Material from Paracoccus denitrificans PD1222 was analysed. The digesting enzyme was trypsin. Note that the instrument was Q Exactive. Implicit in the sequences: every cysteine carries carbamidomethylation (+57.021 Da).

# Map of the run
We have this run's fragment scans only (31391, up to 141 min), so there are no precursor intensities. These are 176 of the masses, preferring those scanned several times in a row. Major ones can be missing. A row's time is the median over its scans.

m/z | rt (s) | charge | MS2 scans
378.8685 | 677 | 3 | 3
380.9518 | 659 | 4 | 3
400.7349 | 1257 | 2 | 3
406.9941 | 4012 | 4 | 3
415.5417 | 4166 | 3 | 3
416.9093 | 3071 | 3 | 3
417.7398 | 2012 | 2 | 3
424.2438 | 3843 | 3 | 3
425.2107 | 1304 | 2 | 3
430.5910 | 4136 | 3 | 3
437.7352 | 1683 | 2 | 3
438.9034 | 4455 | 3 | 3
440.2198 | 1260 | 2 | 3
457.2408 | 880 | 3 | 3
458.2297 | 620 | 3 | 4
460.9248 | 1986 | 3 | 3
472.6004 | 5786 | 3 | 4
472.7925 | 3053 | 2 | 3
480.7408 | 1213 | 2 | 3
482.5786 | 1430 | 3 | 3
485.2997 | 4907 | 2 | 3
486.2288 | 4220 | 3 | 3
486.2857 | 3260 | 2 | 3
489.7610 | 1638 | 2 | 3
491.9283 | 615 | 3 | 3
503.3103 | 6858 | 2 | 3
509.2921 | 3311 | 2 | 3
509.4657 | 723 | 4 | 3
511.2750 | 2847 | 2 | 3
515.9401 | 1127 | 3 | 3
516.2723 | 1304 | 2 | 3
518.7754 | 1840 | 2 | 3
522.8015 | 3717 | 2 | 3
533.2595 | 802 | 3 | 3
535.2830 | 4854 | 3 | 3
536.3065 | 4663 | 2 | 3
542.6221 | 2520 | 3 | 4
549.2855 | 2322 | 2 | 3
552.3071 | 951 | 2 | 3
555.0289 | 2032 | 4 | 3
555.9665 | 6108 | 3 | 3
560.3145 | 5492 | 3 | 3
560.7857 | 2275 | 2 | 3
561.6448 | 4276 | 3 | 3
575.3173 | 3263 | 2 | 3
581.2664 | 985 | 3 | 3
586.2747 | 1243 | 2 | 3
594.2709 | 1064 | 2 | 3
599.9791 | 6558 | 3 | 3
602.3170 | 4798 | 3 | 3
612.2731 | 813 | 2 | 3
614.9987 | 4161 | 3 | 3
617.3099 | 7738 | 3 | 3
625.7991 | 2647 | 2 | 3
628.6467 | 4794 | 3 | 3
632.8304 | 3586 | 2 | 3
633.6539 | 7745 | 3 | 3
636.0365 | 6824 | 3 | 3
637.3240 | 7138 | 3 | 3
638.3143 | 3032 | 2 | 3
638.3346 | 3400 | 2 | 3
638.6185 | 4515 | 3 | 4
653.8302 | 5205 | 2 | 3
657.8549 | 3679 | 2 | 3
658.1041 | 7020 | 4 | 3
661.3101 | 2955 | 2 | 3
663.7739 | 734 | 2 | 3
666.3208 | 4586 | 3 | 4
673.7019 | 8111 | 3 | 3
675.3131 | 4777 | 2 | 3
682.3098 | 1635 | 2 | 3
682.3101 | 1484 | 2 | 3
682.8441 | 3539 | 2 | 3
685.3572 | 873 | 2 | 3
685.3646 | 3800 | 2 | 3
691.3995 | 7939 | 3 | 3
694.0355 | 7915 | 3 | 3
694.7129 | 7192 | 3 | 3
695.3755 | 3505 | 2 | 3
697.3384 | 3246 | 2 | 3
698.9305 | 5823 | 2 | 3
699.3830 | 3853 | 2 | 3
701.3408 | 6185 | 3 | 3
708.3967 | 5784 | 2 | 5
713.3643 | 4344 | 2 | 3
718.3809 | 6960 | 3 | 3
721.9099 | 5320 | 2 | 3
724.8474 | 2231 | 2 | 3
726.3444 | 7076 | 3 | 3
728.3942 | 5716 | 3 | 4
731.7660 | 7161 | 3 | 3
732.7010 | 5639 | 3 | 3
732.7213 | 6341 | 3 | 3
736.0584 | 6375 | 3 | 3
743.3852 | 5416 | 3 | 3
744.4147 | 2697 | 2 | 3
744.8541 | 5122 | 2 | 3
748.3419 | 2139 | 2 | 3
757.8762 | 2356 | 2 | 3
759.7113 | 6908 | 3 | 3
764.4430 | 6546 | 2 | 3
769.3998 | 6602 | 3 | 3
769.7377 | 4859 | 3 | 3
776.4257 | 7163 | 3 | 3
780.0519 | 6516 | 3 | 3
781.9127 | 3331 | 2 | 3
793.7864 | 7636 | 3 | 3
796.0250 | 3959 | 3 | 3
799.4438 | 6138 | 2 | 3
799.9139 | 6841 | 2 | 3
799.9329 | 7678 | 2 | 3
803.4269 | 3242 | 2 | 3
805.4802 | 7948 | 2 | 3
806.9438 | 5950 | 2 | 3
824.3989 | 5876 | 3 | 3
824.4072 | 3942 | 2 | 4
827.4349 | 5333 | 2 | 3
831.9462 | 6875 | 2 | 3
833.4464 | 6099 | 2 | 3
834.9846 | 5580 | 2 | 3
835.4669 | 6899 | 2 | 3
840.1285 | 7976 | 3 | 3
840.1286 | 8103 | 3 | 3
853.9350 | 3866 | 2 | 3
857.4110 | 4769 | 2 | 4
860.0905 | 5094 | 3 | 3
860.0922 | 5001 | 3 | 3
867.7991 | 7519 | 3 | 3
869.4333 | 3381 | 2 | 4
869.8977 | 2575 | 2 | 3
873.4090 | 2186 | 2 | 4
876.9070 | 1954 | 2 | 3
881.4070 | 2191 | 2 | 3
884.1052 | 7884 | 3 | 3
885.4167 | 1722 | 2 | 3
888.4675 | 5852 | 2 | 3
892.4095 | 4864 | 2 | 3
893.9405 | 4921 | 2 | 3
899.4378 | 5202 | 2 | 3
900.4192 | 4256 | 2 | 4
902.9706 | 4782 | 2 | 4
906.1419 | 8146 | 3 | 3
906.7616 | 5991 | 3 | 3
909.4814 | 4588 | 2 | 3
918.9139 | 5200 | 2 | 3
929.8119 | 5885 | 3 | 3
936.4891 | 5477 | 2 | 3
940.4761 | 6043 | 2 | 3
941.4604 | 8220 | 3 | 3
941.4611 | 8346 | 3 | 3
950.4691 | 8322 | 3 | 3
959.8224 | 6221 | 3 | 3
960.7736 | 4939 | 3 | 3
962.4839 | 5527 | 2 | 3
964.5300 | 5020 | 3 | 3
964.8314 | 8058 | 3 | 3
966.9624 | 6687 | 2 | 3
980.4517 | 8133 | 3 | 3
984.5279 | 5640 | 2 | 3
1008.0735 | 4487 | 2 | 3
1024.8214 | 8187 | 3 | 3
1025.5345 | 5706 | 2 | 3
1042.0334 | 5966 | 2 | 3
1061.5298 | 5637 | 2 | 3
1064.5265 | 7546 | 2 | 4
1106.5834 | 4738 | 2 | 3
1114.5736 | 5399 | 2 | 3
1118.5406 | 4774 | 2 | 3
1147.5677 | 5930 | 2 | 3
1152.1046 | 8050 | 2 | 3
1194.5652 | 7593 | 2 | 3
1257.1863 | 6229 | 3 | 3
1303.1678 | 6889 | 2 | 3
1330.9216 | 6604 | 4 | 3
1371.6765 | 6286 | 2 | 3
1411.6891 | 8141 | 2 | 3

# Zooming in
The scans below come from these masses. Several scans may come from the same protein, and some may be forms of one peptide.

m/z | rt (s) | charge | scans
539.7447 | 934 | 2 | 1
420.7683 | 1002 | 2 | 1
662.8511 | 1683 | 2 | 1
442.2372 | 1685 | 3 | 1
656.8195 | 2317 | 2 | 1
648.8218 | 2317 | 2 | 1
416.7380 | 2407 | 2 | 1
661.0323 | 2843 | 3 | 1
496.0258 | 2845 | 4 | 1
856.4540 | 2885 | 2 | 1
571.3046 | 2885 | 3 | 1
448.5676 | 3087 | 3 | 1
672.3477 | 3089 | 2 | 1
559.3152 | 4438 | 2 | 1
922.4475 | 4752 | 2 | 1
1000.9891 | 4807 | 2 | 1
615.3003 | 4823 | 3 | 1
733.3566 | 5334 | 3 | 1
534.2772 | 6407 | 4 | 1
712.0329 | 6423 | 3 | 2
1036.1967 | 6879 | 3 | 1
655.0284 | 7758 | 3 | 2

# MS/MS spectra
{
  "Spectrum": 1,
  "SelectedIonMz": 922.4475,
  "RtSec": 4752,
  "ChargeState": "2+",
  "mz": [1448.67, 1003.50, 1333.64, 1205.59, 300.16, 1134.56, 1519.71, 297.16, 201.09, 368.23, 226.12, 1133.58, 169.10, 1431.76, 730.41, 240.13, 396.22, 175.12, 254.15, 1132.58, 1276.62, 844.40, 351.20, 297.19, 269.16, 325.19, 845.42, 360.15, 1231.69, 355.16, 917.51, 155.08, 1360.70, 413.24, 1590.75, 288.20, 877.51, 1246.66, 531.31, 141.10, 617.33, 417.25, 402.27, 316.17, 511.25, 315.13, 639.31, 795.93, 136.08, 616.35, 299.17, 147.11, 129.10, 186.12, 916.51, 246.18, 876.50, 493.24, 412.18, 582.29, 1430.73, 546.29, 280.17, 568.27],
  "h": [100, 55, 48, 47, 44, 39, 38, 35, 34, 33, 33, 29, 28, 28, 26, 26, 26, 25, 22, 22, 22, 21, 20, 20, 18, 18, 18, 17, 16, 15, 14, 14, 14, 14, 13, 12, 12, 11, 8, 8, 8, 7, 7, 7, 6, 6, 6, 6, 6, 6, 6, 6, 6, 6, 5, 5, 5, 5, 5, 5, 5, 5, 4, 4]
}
Putative IDs:
1) VGPAADGAAMGTDLAEELR	high
Peak assignments: a_2 = 129.10, PA-CO internal = 141.10, GP internal = 155.08, PA internal = 169.10, y_1 = 175.12, GPA internal = 226.12, PAA internal = 240.13, b_3 = 254.15, y_2 = 288.20, GPAA internal = 297.16, a_4 = 297.19, AADG internal = 315.13, b_4 = 325.19, PAAD internal = 355.16, a_5 = 368.23, b_5 = 396.22, PAADG internal = 412.18, y_3 = 417.25, b_6-H2O = 493.24, b_6 = 511.25, y_4 = 546.29, b_7 = 568.27, y_5 = 617.33, b_8 = 639.31, y_6 = 730.41, y_17++ = 844.40, y_7 = 845.42, y_9 = 1003.50, y_10 = 1134.56, y_11 = 1205.59, y_12 = 1276.62, y_13 = 1333.64, y_14 = 1448.67, y_15 = 1519.71, y_16 = 1590.75
Apparently also in the isolation window: AEVIANLSEGQTVEGVVK/2 at m/z 921.99, with y_1 = 147.11, b_2 = 201.09, y_2 = 246.18, b_3 = 300.16, y_4 = 402.27, b_4 = 413.24, y_5 = 531.31, y_9 = 916.51

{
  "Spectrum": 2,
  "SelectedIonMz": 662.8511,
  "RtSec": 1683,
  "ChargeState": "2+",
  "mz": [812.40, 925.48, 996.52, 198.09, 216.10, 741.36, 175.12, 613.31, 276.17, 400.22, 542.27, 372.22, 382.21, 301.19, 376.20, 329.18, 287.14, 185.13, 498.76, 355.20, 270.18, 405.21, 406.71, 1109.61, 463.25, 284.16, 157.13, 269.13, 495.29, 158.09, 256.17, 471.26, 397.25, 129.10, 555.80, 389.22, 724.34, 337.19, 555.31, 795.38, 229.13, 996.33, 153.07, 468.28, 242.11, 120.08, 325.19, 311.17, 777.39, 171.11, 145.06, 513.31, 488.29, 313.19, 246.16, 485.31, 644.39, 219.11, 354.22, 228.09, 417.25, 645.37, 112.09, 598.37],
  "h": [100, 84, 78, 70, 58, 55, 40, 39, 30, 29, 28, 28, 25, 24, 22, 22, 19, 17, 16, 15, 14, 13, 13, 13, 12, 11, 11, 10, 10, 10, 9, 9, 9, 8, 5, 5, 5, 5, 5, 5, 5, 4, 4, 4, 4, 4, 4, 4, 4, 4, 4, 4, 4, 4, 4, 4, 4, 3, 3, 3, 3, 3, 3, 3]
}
Putative IDs:
1) GSALALAQAHETR	high
Peak assignments: imm(R-NH3) = 112.09, b_2 = 145.06, AL-CO internal = 157.13, y_1-NH3 = 158.09, y_1 = 175.12, AL internal = 185.13, b_3-H2O = 198.09, b_3 = 216.10, ALA internal = 256.17, y_2 = 276.17, a_4 = 301.19, b_4-H2O = 311.17, LAQ internal = 313.19, b_4 = 329.18, a_5 = 372.22, b_5-H2O = 382.21, b_5 = 400.22, y_3 = 405.21, y_7++ = 406.71, y_8++ = 463.25, a_6 = 485.31, b_6-H2O = 495.29, y_9++ = 498.76, b_6 = 513.31, y_4 = 542.27, y_10++ = 555.31, y_10++ isotope = 555.80, y_5 = 613.31, y_6-NH3 = 724.34, y_6 = 741.36, y_7-NH3 = 795.38, y_7 = 812.40, y_8 = 925.48, y_9 = 996.52, y_10 = 1109.61

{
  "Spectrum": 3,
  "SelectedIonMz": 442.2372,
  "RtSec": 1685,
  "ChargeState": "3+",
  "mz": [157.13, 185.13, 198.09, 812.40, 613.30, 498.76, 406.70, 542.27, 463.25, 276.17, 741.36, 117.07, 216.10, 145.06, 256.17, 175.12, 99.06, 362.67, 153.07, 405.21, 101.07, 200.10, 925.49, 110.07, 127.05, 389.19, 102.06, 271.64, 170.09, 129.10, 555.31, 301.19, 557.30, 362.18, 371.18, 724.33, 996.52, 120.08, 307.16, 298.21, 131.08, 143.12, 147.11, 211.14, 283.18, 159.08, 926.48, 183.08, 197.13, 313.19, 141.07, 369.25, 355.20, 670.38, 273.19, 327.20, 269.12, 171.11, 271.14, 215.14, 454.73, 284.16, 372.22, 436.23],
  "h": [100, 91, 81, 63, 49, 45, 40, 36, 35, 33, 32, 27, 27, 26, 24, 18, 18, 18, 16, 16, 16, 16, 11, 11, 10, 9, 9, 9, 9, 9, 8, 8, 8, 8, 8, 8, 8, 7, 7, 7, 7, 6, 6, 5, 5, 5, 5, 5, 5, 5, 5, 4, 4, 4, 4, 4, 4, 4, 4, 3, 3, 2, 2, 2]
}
Same neutral mass as scan 2, in a different charge state and at about the same time. Shared peaks include scan 2's y_6, y_7, y_7++, y_8, y_8++, y_9, y_9++ and y_10++.
Putative IDs:
1) GSALALAQAHETR	high
Peak assignments: imm(Q) = 101.07, imm(E) = 102.06, imm(H) = 110.07, a_2 = 117.07, b_2-H2O = 127.05, SA-CO internal = 131.08, SA-H2O internal = 141.07, b_2 = 145.06, AL-CO internal = 157.13, SA internal = 159.08, y_1 = 175.12, AL internal = 185.13, b_3-H2O = 198.09, AQ internal = 200.10, b_3 = 216.10, ALA internal = 256.17, AQA internal = 271.14, y_4++ = 271.64, y_2 = 276.17, LAL internal = 298.21, y_5++ = 307.16, LAQ internal = 313.19, y_6-H2O++ = 362.18, y_6-NH3++ = 362.67, ALAL internal = 369.25, y_6++ = 371.18, y_3 = 405.21, y_7++ = 406.70, precursor-H2O+++ = 436.23, y_8-NH3++ = 454.73, y_8++ = 463.25, y_9++ = 498.76, y_4 = 542.27, y_10++ = 555.31, y_5 = 613.30, y_6-NH3 = 724.33, y_6 = 741.36, y_7 = 812.40, y_8 = 925.49, y_9 = 996.52

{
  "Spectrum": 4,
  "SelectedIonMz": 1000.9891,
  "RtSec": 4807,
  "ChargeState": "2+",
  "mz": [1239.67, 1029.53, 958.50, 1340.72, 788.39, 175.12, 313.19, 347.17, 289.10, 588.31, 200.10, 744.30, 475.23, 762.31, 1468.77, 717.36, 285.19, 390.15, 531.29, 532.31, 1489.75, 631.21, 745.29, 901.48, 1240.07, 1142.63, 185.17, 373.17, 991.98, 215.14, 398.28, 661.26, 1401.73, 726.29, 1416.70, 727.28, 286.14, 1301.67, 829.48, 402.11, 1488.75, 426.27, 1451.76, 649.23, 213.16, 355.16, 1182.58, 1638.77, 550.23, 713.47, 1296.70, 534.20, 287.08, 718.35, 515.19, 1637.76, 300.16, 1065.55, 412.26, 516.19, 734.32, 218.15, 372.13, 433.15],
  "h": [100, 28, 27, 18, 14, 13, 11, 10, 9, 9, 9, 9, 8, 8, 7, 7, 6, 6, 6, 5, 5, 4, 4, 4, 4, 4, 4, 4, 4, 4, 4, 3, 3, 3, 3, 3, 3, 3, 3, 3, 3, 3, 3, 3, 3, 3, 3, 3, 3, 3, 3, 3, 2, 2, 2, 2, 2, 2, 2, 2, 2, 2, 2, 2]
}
Putative IDs:
1) LDGSCQTPIAGLAELQGDR	high
Peak assignments: y_1 = 175.12, b_3 = 286.14, CQ internal = 289.10, AGLA internal = 313.19, y_3 = 347.17, b_4-H2O = 355.16, CQT-H2O internal = 372.13, b_4 = 373.17, CQT internal = 390.15, GSCQ internal = 433.15, y_4 = 475.23, b_5-H2O = 515.19, y_5 = 588.31, b_6 = 661.26, b_7-H2O = 744.30, b_7-NH3 = 745.29, b_7 = 762.31, y_7 = 788.39, y_8 = 901.48, y_9 = 958.50, precursor-H2O++ = 991.98, y_10 = 1029.53, y_11 = 1142.63, y_12 = 1239.67, y_13 = 1340.72, y_14-NH3 = 1451.76, y_14 = 1468.77

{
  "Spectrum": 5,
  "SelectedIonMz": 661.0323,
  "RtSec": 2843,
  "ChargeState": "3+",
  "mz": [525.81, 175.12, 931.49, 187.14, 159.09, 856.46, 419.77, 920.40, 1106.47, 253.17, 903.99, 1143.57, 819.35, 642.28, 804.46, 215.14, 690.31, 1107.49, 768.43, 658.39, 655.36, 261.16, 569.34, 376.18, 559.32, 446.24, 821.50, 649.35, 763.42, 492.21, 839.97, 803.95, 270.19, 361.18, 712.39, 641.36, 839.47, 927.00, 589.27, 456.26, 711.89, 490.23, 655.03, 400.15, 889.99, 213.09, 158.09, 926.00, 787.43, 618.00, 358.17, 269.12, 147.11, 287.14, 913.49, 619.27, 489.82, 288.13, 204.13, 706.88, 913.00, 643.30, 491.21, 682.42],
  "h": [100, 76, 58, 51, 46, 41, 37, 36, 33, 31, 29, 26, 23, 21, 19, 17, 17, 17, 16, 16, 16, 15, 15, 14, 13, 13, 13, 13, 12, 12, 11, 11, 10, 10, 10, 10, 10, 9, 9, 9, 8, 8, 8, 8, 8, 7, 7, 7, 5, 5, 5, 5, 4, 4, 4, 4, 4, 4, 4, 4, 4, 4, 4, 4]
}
Putative IDs:
1) LRGEILRPDGSEVIAAER	high
Peak assignments: y_1-NH3 = 158.09, y_1 = 175.12, PD internal = 213.09, b_2-NH3 = 253.17, b_2 = 270.19, y_2-NH3 = 287.14, y_3-NH3 = 358.17, b_7++ = 419.77, y_4 = 446.24, b_4 = 456.26, b_9++ = 525.81, y_5 = 559.32, b_5 = 569.34, y_6-NH3 = 641.36, precursor-H2O+++ = 655.03, precursor-NH3+++ = 655.36, y_6 = 658.39, b_6 = 682.42, y_13++ = 706.88, b_13++ = 711.89, b_13++ isotope = 712.39, y_14++ = 763.42, b_14++ = 768.43, y_7 = 787.43, b_15++ = 803.95, b_15++ isotope = 804.46, b_7-NH3 = 821.50, b_16++ = 839.47, b_16++ isotope = 839.97, y_16++ = 856.46, b_17++ = 903.99, y_17-NH3++ = 926.00, y_9 = 931.49, y_11 = 1143.57
Apparently also in the isolation window: TLWTEAEEGER/2 at m/z 660.81, with b_2 = 215.14, y_3 = 361.18, y_4 = 490.23, y_5 = 619.27, y_6 = 690.31, y_7 = 819.35, y_8 = 920.40, y_9 = 1106.47

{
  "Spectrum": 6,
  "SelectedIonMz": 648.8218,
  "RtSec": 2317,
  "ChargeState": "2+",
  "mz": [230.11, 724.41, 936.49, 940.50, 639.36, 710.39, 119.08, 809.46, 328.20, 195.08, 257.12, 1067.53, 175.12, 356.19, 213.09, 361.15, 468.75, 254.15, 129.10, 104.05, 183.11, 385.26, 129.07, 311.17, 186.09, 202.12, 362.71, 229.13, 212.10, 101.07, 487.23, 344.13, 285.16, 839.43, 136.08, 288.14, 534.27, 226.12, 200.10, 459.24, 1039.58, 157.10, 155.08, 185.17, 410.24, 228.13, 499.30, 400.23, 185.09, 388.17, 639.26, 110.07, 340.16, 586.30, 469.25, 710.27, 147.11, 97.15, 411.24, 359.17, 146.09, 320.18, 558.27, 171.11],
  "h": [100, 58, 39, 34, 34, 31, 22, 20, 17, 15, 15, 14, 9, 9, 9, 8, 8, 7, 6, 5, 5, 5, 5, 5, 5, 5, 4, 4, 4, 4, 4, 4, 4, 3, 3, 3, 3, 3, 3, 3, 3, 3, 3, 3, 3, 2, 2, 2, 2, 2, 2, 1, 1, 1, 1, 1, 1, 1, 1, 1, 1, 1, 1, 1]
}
Putative IDs:
1) TQMPDPQNPIR	high
Peak assignments: imm(Q) = 101.07, imm(M) = 104.05, y_1 = 175.12, a_2 = 202.12, b_2-H2O = 212.10, b_2-NH3 = 213.09, PQ internal = 226.12, b_2 = 230.11, PQN internal = 340.16, b_3-NH3 = 344.13, b_3 = 361.15, y_6++ = 362.71, y_3 = 385.26, y_8++ = 468.75, y_4 = 499.30, y_9++ = 534.27, y_6 = 724.41, y_7 = 839.43, y_8 = 936.49, y_9 = 1067.53
Apparently also in the isolation window: GAAGVMVAPAAGPAR/2 at m/z 648.35, with b_2 = 129.07, b_3 = 200.10, b_4 = 257.12, b_5 = 356.19, y_4 = 400.23, b_6 = 487.23, y_7 = 639.36, y_8 = 710.39, y_9 = 809.46, y_10 = 940.50, y_11 = 1039.58

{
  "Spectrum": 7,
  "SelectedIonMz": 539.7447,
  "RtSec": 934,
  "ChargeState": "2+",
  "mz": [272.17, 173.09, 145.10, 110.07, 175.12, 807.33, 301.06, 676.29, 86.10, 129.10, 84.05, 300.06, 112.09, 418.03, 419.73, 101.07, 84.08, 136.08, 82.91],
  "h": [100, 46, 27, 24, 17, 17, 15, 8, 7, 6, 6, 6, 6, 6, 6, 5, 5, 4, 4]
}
Putative IDs:
1) TAVMDSSDPR	fairly high
Peak assignments: imm(R-NH3) = 112.09, a_2 = 145.10, b_2 = 173.09, y_1 = 175.12, y_2 = 272.17, y_6 = 676.29

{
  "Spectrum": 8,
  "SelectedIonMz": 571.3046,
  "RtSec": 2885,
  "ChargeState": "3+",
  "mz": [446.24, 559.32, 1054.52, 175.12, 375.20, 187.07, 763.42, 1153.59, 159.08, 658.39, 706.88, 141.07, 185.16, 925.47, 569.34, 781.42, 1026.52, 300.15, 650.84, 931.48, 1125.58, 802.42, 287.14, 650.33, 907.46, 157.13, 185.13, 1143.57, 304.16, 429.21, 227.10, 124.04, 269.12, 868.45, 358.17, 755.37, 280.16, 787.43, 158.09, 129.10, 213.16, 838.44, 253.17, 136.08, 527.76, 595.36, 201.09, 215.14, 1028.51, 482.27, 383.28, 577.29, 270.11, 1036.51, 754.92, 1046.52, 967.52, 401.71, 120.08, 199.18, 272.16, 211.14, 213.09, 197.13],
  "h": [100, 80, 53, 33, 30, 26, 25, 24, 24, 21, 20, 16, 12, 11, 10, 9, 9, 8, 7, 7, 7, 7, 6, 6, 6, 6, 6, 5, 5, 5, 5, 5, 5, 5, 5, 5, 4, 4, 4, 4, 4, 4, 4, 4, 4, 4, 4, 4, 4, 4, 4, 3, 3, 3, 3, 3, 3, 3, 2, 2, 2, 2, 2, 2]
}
Compared with scan 5, this peptide measures about 269.18 Da lighter. Shared peaks include scan 5's y_4, y_5, y_6, y_7, y_9, y_11, y_13++ and y_14++. Shifted by that mass, divided by the ion's charge: scan 5's b_4 to 187.07 (b_2 here), b_5 to 300.15 (b_3 here), b_13++ to 577.29 (b_11++ here).
Putative IDs:
1) GEILRPDGSEVIAAER	high
Peak assignments: IA-CO internal = 157.13, y_1-NH3 = 158.09, a_2 = 159.08, y_1 = 175.12, IA internal = 185.13, VI-CO internal = 185.16, b_2 = 187.07, AE internal = 201.09, PD internal = 213.09, VI internal = 213.16, PDG internal = 270.11, a_3 = 272.16, y_5++ = 280.16, y_2-NH3 = 287.14, b_3 = 300.15, y_2 = 304.16, y_3-NH3 = 358.17, y_3 = 375.20, ILR internal = 383.28, y_4-NH3 = 429.21, y_4 = 446.24, LRPD internal = 482.27, b_10++ = 527.76, y_5 = 559.32, b_5 = 569.34, b_11++ = 577.29, y_12++ = 650.33, y_12++ isotope = 650.84, y_6 = 658.39, y_13++ = 706.88, y_14-NH3++ = 754.92, y_14++ = 763.42, b_7 = 781.42, y_7 = 787.43, b_8 = 838.44, b_9-H2O = 907.46, b_9 = 925.47, y_9 = 931.48, a_10 = 1026.52, b_10-H2O = 1036.51, y_10 = 1046.52, b_10 = 1054.52, a_11 = 1125.58, y_11 = 1143.57, b_11 = 1153.59

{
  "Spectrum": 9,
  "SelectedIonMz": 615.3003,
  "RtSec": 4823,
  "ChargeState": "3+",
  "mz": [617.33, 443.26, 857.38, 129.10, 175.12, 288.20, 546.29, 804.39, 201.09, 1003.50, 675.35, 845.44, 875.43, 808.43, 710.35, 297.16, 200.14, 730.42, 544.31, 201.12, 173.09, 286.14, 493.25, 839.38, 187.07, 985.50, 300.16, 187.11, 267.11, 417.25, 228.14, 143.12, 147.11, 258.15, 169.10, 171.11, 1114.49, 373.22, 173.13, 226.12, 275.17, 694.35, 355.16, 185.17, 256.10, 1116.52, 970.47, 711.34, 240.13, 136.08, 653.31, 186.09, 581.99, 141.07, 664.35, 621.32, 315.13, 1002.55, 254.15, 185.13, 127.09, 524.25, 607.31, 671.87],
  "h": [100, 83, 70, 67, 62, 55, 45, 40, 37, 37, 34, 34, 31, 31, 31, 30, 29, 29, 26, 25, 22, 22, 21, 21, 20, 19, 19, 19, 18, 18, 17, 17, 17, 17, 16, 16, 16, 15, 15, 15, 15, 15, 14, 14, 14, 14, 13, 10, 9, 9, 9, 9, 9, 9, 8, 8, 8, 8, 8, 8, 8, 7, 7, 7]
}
The same neutral mass as scan 1, in a different charge state. Shared peaks include that scan's b_3, y_1, y_2, y_3, y_4, y_5, y_7 and y_9.
Putative IDs:
1) VGPAADGAAMGTDLAEELR	high
Peak assignments: a_2 = 129.10, y_1 = 175.12, GPA internal = 226.12, PAA internal = 240.13, b_3 = 254.15, y_2 = 288.20, GPAA internal = 297.16, DLA internal = 300.16, AADG internal = 315.13, PAAD internal = 355.16, y_3 = 417.25, y_9-H2O++ = 493.25, y_4 = 546.29, y_5 = 617.33, b_9 = 710.35, y_7 = 845.44, y_9-H2O = 985.50, y_9 = 1003.50, b_13 = 1114.49
Apparently also in the isolation window: EHGFSLGELAEMTPAQK/3 at m/z 615.63, with y_1 = 147.11, y_2 = 275.17, y_4 = 443.26, y_5 = 544.31, y_6 = 675.35, y_7 = 804.39, b_8 = 857.38, y_8 = 875.43, b_9 = 970.47

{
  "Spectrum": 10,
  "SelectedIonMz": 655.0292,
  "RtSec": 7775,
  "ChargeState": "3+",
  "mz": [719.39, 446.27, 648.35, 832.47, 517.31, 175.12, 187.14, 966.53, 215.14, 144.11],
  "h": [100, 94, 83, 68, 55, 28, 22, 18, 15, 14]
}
Putative IDs:
1) KLEDGVAVATFLAMAGLTR	fairly high
Peak assignments: y_1 = 175.12, LT-CO internal = 187.14, LT internal = 215.14, y_4 = 446.27, y_5 = 517.31, y_6 = 648.35, y_7 = 719.39, y_8 = 832.47, b_10-H2O = 966.53

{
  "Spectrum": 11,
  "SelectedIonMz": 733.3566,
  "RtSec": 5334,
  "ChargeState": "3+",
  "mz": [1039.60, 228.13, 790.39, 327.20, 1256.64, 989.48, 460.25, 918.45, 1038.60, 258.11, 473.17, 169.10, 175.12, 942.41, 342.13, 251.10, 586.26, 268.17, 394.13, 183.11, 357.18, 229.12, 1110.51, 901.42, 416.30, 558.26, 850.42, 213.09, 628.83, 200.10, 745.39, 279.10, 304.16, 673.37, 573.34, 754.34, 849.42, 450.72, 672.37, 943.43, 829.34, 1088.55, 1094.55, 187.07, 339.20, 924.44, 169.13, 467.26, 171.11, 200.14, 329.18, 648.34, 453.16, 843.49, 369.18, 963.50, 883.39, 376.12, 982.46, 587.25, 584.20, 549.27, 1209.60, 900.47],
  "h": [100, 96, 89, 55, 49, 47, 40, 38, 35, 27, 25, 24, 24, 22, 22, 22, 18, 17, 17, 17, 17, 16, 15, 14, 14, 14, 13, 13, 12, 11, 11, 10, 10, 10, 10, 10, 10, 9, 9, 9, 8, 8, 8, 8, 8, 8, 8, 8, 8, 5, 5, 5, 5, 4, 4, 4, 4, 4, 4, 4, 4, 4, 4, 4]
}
Putative IDs:
1) GAVEPDEMLPAVAQGCIGVER	high
Peak assignments: PA internal = 169.10, AV internal = 171.11, y_1 = 175.12, AQ internal = 200.10, a_3 = 200.14, PD internal = 213.09, b_3 = 228.13, VE internal = 229.12, PAV internal = 268.17, y_2 = 304.16, a_4 = 329.18, PAVA internal = 339.20, EPD internal = 342.13, b_4 = 357.18, DEM internal = 376.12, y_8-H2O++ = 450.72, y_4 = 460.25, PAVAQ internal = 467.26, PDEM internal = 473.17, y_5 = 573.34, PDEML internal = 586.26, y_12++ = 628.83, y_7 = 790.39, b_8 = 829.34, y_8-NH3 = 901.42, y_8 = 918.45, y_9 = 989.48, y_10 = 1088.55, b_11 = 1110.51, y_12 = 1256.64

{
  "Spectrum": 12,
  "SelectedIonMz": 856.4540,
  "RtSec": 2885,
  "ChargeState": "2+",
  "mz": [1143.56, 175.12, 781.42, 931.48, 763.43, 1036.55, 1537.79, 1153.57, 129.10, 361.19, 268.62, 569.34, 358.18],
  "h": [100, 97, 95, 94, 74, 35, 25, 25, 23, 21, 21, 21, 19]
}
The same neutral mass as scan 8, in a different charge state and at about the same time. Recurring here: scan 8's b_5, b_7, b_11, y_1, y_9, y_11 and y_14++.
Putative IDs:
1) GEILRPDGSEVIAAER	fairly high
Peak assignments: y_1 = 175.12, y_3-NH3 = 358.18, b_5 = 569.34, y_14++ = 763.43, b_7 = 781.42, y_9 = 931.48, y_11 = 1143.56, b_11 = 1153.57, b_15 = 1537.79

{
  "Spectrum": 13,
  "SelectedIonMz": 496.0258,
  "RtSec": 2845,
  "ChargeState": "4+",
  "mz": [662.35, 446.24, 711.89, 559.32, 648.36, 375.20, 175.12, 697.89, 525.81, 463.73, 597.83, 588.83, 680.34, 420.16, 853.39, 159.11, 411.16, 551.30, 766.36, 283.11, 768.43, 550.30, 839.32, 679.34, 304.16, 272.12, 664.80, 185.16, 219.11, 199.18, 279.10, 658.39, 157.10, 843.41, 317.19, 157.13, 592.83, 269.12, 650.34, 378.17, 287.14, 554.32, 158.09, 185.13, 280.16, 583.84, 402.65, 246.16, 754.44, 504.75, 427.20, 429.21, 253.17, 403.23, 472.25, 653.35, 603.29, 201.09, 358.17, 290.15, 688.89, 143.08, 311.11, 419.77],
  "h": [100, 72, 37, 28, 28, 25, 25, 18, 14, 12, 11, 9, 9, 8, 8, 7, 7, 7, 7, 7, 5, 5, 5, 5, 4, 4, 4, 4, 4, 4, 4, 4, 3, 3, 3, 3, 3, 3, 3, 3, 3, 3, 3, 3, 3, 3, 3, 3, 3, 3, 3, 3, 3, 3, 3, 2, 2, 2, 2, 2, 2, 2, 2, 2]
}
The same neutral mass as scan 5, at another charge and at about the same time. Shared peaks include scan 5's b_7++, b_9++, b_13++, b_14++, y_1, y_4, y_5 and y_6.
Putative IDs:
1) LRGEILRPDGSEVIAAER	high
Peak assignments: AA internal = 143.08, IA-CO internal = 157.13, y_1-NH3 = 158.09, y_1 = 175.12, IA internal = 185.13, AE internal = 201.09, b_2-NH3 = 253.17, AAE internal = 272.12, y_5++ = 280.16, y_2-NH3 = 287.14, y_2 = 304.16, y_3-NH3 = 358.17, y_3 = 375.20, b_7++ = 419.77, y_4-NH3 = 429.21, y_4 = 446.24, b_9++ = 525.81, b_10++ = 554.32, y_5 = 559.32, b_11-H2O++ = 588.83, b_11++ = 597.83, b_12-H2O++ = 653.35, y_6 = 658.39, b_12++ = 662.35, b_13++ = 711.89, b_14++ = 768.43

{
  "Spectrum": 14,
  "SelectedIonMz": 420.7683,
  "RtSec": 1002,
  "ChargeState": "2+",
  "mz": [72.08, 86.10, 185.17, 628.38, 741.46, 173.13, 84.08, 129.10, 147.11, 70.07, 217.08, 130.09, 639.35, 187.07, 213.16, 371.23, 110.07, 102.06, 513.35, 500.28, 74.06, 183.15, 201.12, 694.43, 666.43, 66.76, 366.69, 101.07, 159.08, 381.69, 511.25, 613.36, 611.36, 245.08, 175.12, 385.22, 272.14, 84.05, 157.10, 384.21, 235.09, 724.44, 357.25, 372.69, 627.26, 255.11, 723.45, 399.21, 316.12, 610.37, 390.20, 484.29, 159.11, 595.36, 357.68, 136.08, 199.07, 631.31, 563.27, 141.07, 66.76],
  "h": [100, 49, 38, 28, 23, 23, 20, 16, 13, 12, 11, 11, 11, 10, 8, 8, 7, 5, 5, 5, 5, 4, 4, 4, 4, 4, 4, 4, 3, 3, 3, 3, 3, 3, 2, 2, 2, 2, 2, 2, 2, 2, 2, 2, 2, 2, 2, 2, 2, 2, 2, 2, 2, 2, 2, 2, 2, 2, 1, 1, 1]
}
Putative IDs:
1) VLDRPLK	high
Peak assignments: imm(P) = 70.07, imm(V) = 72.08, imm(K-NH3) = 84.08, imm(L/I) = 86.10, y_1-H2O = 129.10, y_1-NH3 = 130.09, y_1 = 147.11, a_2 = 185.17, b_2 = 213.16, DR internal = 272.14, y_3 = 357.25, y_6++ = 371.23, LDR internal = 385.22, b_4 = 484.29, y_4 = 513.35, y_5-H2O = 610.37, y_5-NH3 = 611.36, y_5 = 628.38, a_6 = 666.43, b_6 = 694.43, y_6-H2O = 723.45, y_6-NH3 = 724.44, y_6 = 741.46

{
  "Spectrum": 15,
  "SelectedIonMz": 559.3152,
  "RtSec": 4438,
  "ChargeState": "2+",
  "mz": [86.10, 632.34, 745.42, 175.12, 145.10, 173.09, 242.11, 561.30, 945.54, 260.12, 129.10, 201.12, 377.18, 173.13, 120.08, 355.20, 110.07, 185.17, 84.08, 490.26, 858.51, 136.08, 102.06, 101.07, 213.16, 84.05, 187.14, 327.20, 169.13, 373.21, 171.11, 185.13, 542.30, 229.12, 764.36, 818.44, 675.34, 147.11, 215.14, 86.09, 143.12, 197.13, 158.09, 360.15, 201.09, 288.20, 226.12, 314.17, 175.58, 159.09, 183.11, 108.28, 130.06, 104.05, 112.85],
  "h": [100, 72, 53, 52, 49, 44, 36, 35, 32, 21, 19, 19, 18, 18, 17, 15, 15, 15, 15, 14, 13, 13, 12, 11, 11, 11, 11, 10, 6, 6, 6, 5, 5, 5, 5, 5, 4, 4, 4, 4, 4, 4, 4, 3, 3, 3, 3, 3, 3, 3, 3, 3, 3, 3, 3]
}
Putative IDs:
1) TASLLAAISDR	high
Peak assignments: imm(L/I) = 86.10, a_2 = 145.10, y_1-NH3 = 158.09, b_2 = 173.09, SL-CO internal = 173.13, y_1 = 175.12, SL-H2O internal = 183.11, LA internal = 185.13, SL internal = 201.12, b_3-H2O = 242.11, b_3 = 260.12, b_4-H2O = 355.20, y_3-NH3 = 360.15, b_4 = 373.21, y_3 = 377.18, y_4 = 490.26, y_5 = 561.30, y_6 = 632.34, y_7 = 745.42, y_8 = 858.51, y_9 = 945.54

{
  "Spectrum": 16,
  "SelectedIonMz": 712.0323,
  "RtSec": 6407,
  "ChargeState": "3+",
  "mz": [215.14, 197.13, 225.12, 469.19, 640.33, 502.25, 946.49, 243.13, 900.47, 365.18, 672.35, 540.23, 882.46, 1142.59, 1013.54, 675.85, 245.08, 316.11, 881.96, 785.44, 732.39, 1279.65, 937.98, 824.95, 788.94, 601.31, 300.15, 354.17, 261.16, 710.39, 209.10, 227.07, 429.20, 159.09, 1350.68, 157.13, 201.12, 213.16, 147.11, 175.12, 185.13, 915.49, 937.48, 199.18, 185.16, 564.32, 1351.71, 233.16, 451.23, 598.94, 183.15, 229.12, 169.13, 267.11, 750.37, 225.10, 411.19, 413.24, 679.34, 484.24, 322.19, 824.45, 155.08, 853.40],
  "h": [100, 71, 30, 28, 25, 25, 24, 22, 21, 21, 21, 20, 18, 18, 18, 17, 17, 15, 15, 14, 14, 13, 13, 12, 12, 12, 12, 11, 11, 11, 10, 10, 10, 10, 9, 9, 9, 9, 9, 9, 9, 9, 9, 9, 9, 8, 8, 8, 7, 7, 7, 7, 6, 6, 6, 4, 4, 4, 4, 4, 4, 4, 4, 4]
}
Putative IDs:
1) EIEDALLAHEIDIAVHSMK	high
Peak assignments: y_1 = 147.11, AL-CO internal = 157.13, AL internal = 185.13, ID-CO internal = 201.12, AH internal = 209.10, a_2 = 215.14, HS internal = 225.10, b_2-H2O = 225.12, ED-H2O internal = 227.07, ID internal = 229.12, b_2 = 243.13, ED internal = 245.08, HE internal = 267.11, DAL internal = 300.15, EDA internal = 316.11, LAH internal = 322.19, b_3-H2O = 354.17, y_3 = 365.18, DALL internal = 413.24, IEDA internal = 429.20, LAHE internal = 451.23, b_4-H2O = 469.19, y_4-H2O = 484.24, y_4 = 502.25, b_5-H2O = 540.23, y_5 = 601.31, y_11++ = 640.33, y_6 = 672.35, y_12++ = 675.85, y_13++ = 732.39, y_7 = 785.44, y_14++ = 788.94, y_15++ = 824.45, y_16++ = 881.96, y_8-H2O = 882.46, y_8 = 900.47, y_17-H2O++ = 937.48, y_17-NH3++ = 937.98, y_17++ = 946.49, y_9 = 1013.54, y_10 = 1142.59, y_11 = 1279.65, y_12 = 1350.68

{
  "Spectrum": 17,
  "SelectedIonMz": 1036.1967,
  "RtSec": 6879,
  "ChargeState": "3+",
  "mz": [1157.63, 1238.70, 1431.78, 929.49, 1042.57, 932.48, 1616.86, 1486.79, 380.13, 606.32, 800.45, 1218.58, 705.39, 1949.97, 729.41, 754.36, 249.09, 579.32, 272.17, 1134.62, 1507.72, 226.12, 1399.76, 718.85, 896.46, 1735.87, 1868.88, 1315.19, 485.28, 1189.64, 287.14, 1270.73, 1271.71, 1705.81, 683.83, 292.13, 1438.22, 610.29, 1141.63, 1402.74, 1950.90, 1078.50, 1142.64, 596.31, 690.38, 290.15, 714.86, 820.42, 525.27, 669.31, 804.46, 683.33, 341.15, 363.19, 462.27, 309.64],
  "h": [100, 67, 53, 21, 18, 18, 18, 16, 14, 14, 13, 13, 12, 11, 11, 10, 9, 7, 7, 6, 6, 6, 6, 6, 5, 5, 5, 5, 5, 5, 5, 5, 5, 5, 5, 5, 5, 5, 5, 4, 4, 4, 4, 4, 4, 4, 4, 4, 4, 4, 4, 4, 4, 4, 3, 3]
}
Putative IDs:
1) EDVRDAFVSAQFAAISELPQGAVVGSSSLR	fairly high
Peak assignments: PQ internal = 226.12, SAQ internal = 287.14, FAA internal = 290.15, y_4 = 462.27, y_12++ = 579.32, y_6 = 606.32, b_12++ = 683.33, b_12++ isotope = 683.83, y_7 = 705.39, b_13++ = 718.85, b_14++ = 754.36, y_8 = 804.46, y_11-H2O = 1042.57, y_12 = 1157.63, b_11 = 1218.58, y_13 = 1270.73, y_14 = 1399.76, y_15 = 1486.79, b_14 = 1507.72, b_18 = 1949.97
Apparently also in the isolation window: TM[+15.9949]MVDTQVRPNEVTSYPVIEAMLNVPR/3 at m/z 1036.19, with b_2 = 249.09, y_2 = 272.17, b_3 = 380.13, y_4 = 485.28, y_6 = 729.41, y_7 = 800.45, y_8 = 929.49, b_9 = 1078.50, y_11 = 1238.70

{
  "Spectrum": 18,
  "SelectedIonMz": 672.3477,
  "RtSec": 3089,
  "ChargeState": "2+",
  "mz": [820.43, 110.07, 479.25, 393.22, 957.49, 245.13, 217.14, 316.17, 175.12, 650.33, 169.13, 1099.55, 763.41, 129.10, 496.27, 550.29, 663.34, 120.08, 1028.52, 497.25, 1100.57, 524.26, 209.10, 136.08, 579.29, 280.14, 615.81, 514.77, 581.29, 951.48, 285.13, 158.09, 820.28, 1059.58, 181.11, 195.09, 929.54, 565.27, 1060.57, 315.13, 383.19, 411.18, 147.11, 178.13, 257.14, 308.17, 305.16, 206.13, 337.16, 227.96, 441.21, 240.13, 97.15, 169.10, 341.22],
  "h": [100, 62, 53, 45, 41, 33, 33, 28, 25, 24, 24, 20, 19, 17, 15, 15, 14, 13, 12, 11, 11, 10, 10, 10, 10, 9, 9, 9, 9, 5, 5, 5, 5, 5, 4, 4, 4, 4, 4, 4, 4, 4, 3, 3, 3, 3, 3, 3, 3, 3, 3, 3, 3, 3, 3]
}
Putative IDs:
1) LMAAHGLAADAFR	high
Peak assignments: imm(H) = 110.07, imm(F) = 120.08, y_1-NH3 = 158.09, y_1 = 175.12, AH-CO internal = 181.11, HG internal = 195.09, AH internal = 209.10, a_2 = 217.14, b_2 = 245.13, AAH internal = 280.14, y_2-NH3 = 305.16, HGL internal = 308.17, b_3 = 316.17, AAHG internal = 337.16, y_3 = 393.22, MAAH internal = 411.18, y_9++ = 479.25, a_5 = 496.27, y_10++ = 514.77, b_5 = 524.26, y_11++ = 550.29, y_5 = 579.29, b_6 = 581.29, y_12++ = 615.81, y_6 = 650.33, precursor-H2O++ = 663.34, y_7 = 763.41, y_8 = 820.43, y_9 = 957.49, y_10 = 1028.52

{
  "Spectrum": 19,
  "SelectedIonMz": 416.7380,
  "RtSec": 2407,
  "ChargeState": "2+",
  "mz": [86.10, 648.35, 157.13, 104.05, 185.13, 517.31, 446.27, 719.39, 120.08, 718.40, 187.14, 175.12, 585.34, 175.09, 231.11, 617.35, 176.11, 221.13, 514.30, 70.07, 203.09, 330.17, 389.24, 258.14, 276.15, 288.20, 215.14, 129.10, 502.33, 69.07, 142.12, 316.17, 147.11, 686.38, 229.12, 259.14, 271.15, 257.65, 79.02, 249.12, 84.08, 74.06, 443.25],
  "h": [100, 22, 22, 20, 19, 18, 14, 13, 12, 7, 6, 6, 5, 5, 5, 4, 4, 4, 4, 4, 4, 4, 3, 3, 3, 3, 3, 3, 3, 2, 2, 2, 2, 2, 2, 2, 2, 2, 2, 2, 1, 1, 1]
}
Against scan 10, the neutral mass is about 1130.60 Da lighter. The peaks in common include that scan's y_1, y_4, y_5, y_6 and y_7.
Putative IDs:
1) LAMAGLTR	high
Peak assignments: imm(T) = 74.06, imm(L/I) = 86.10, imm(M) = 104.05, a_2 = 157.13, AM-CO internal = 175.09, y_1 = 175.12, b_2 = 185.13, AM internal = 203.09, y_2-NH3 = 259.14, b_3 = 316.17, y_4 = 446.27, y_5 = 517.31, y_6 = 648.35, y_7 = 719.39
Apparently also in the isolation window: ITDLLEK/2 at m/z 416.24, with y_1 = 147.11, b_2 = 215.14, y_2 = 276.15, b_3 = 330.17, y_3 = 389.24, b_4 = 443.25, y_4 = 502.33, y_5 = 617.35, y_6 = 718.40

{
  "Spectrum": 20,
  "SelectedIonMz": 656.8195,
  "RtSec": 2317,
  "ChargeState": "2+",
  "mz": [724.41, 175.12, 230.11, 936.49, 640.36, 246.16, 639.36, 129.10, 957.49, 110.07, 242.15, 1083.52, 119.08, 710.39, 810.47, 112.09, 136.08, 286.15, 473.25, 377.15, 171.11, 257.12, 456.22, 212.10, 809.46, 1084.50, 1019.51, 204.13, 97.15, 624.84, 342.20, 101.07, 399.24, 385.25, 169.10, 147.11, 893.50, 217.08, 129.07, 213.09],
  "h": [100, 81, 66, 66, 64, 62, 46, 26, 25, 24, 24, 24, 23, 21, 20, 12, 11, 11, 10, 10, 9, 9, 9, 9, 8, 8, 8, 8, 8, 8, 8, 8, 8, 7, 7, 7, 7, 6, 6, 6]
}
Relative to scan 6, this peptide measures about 16.00 Da heavier. Shared peaks include scan 6's b_2, y_1, y_3, y_6 and y_8. Shifted by that mass: that scan's b_3 to 377.15, y_9 to 1083.52.
Putative IDs:
1) TQM[+15.9949]PDPQNPIR	high
Peak assignments: imm(Q) = 101.07, imm(R-NH3) = 112.09, y_1 = 175.12, b_2-H2O = 212.10, b_2-NH3 = 213.09, b_2 = 230.11, b_3 = 377.15, y_3 = 385.25, y_6 = 724.41, y_8 = 936.49, y_9 = 1083.52

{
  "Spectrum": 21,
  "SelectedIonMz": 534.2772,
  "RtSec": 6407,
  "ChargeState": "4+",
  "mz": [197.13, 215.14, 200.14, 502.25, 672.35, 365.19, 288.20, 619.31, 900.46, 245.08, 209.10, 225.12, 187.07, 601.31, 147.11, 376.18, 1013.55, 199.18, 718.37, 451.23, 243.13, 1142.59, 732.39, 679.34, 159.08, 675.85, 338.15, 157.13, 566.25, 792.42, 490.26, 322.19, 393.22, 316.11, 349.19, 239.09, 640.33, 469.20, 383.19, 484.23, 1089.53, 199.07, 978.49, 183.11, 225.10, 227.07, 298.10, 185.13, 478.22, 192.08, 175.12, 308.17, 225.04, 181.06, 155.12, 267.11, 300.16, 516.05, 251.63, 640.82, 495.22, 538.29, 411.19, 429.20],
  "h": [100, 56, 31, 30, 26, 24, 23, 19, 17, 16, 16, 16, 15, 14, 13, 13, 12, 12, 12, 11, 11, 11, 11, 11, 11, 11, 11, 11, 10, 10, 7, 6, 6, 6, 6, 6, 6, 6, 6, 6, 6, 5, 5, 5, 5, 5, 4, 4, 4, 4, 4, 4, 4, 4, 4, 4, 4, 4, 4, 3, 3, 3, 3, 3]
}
The same neutral mass as scan 16, in a different charge state and at about the same time. Shared peaks include scan 16's y_5, y_6, y_8, y_9, y_10, y_11++, y_12++ and y_13++.
Putative IDs:
1) EIEDALLAHEIDIAVHSMK	high
Peak assignments: y_1 = 147.11, a_2 = 215.14, b_2-H2O = 225.12, b_2 = 243.13, y_4++ = 251.63, EDA-H2O internal = 298.10, DAL internal = 300.16, AVH internal = 308.17, EDA internal = 316.11, LAH internal = 322.19, AHE internal = 338.15, y_3 = 365.19, y_7++ = 393.22, IEDA internal = 429.20, LAHE internal = 451.23, b_4-H2O = 469.20, y_4-H2O = 484.23, HEID internal = 495.22, y_4 = 502.25, y_5 = 601.31, y_11++ = 640.33, y_6 = 672.35, y_12++ = 675.85, y_13++ = 732.39, y_8 = 900.46, y_9 = 1013.55, y_10 = 1142.59

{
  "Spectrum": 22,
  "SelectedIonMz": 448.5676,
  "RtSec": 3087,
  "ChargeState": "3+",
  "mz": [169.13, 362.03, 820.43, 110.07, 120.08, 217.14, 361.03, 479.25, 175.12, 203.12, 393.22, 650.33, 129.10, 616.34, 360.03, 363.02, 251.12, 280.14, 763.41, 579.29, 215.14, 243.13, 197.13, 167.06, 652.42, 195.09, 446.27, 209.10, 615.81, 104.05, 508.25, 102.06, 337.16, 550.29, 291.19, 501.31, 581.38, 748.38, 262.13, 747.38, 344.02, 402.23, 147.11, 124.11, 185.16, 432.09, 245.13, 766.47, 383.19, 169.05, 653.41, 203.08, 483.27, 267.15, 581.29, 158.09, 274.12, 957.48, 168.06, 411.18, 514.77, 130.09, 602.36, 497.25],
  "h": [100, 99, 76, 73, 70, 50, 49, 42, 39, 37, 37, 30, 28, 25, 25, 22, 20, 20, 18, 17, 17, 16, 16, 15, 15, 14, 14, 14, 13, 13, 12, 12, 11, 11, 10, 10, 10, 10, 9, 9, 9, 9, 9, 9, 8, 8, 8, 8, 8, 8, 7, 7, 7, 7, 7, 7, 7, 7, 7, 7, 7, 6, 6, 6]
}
Same neutral mass as scan 18, at another charge and at about the same time. The peaks in common include that scan's y_6, y_7, y_8, y_9, y_9++, y_10++, y_11++ and y_12++.
Putative IDs:
1) LMAAHGLAADAFR	high
Peak assignments: imm(M) = 104.05, imm(H) = 110.07, imm(F) = 120.08, y_1-NH3 = 158.09, y_1 = 175.12, HG internal = 195.09, MA internal = 203.08, AH internal = 209.10, a_2 = 217.14, b_2 = 245.13, MAA internal = 274.12, AAH internal = 280.14, AAHG internal = 337.16, y_3 = 393.22, MAAH internal = 411.18, y_9++ = 479.25, y_4 = 508.25, y_10++ = 514.77, y_11++ = 550.29, y_5 = 579.29, b_6 = 581.29, y_12++ = 615.81, y_6 = 650.33, y_7 = 763.41, y_8 = 820.43, y_9 = 957.48

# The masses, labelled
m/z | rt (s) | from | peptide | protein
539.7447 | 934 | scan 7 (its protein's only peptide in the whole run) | TAVMDSSDPR | Reverse transcriptase domain-containing protein (A1AZ67) (rests on one peptide)
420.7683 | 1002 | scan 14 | VLDRPLK | hemC
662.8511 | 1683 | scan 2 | GSALALAQAHETR | hemC
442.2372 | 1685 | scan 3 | GSALALAQAHETR | hemC
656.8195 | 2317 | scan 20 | TQM[+15.9949]PDPQNPIR | hemC
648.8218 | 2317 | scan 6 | TQMPDPQNPIR | hemC
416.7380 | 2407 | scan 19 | LAMAGLTR | hemC (or a close relative)
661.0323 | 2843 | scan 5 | LRGEILRPDGSEVIAAER | hemC
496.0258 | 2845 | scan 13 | LRGEILRPDGSEVIAAER | hemC
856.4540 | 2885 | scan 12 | GEILRPDGSEVIAAER | hemC
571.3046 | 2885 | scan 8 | GEILRPDGSEVIAAER | hemC
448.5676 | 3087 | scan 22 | LMAAHGLAADAFR | hemC
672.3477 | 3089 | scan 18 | LMAAHGLAADAFR | hemC
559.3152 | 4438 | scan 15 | TASLLAAISDR | hemC
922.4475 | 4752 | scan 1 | VGPAADGAAMGTDLAEELR | hemC
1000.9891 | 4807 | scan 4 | LDGSCQTPIAGLAELQGDR | hemC
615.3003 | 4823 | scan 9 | VGPAADGAAMGTDLAEELR | hemC
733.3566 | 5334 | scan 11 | GAVEPDEMLPAVAQGCIGVER | hemC
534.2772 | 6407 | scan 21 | EIEDALLAHEIDIAVHSMK | hemC
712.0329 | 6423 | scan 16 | EIEDALLAHEIDIAVHSMK | hemC
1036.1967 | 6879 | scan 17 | EDVRDAFVSAQFAAISELPQGAVVGSSSLR | hemC
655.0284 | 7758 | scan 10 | KLEDGVAVATFLAMAGLTR | hemC

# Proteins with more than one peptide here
- Scans 1, 2, 3, 4, 5, 6, 8, 9, 10, 11, 12, 13, 14, 15, 16, 17, 18, 19, 20, 21 and 22: 14 peptides of Porphobilinogen deaminase (hemC, A1B853). These scans cover residues 2-12, 17-29, 32-44, 55-61, 72-90, 109-138, 165-183, 192-212, 219-229, 245-263 and 266-302 of its 313 residues. 1 of the peptides could also come from a close relative.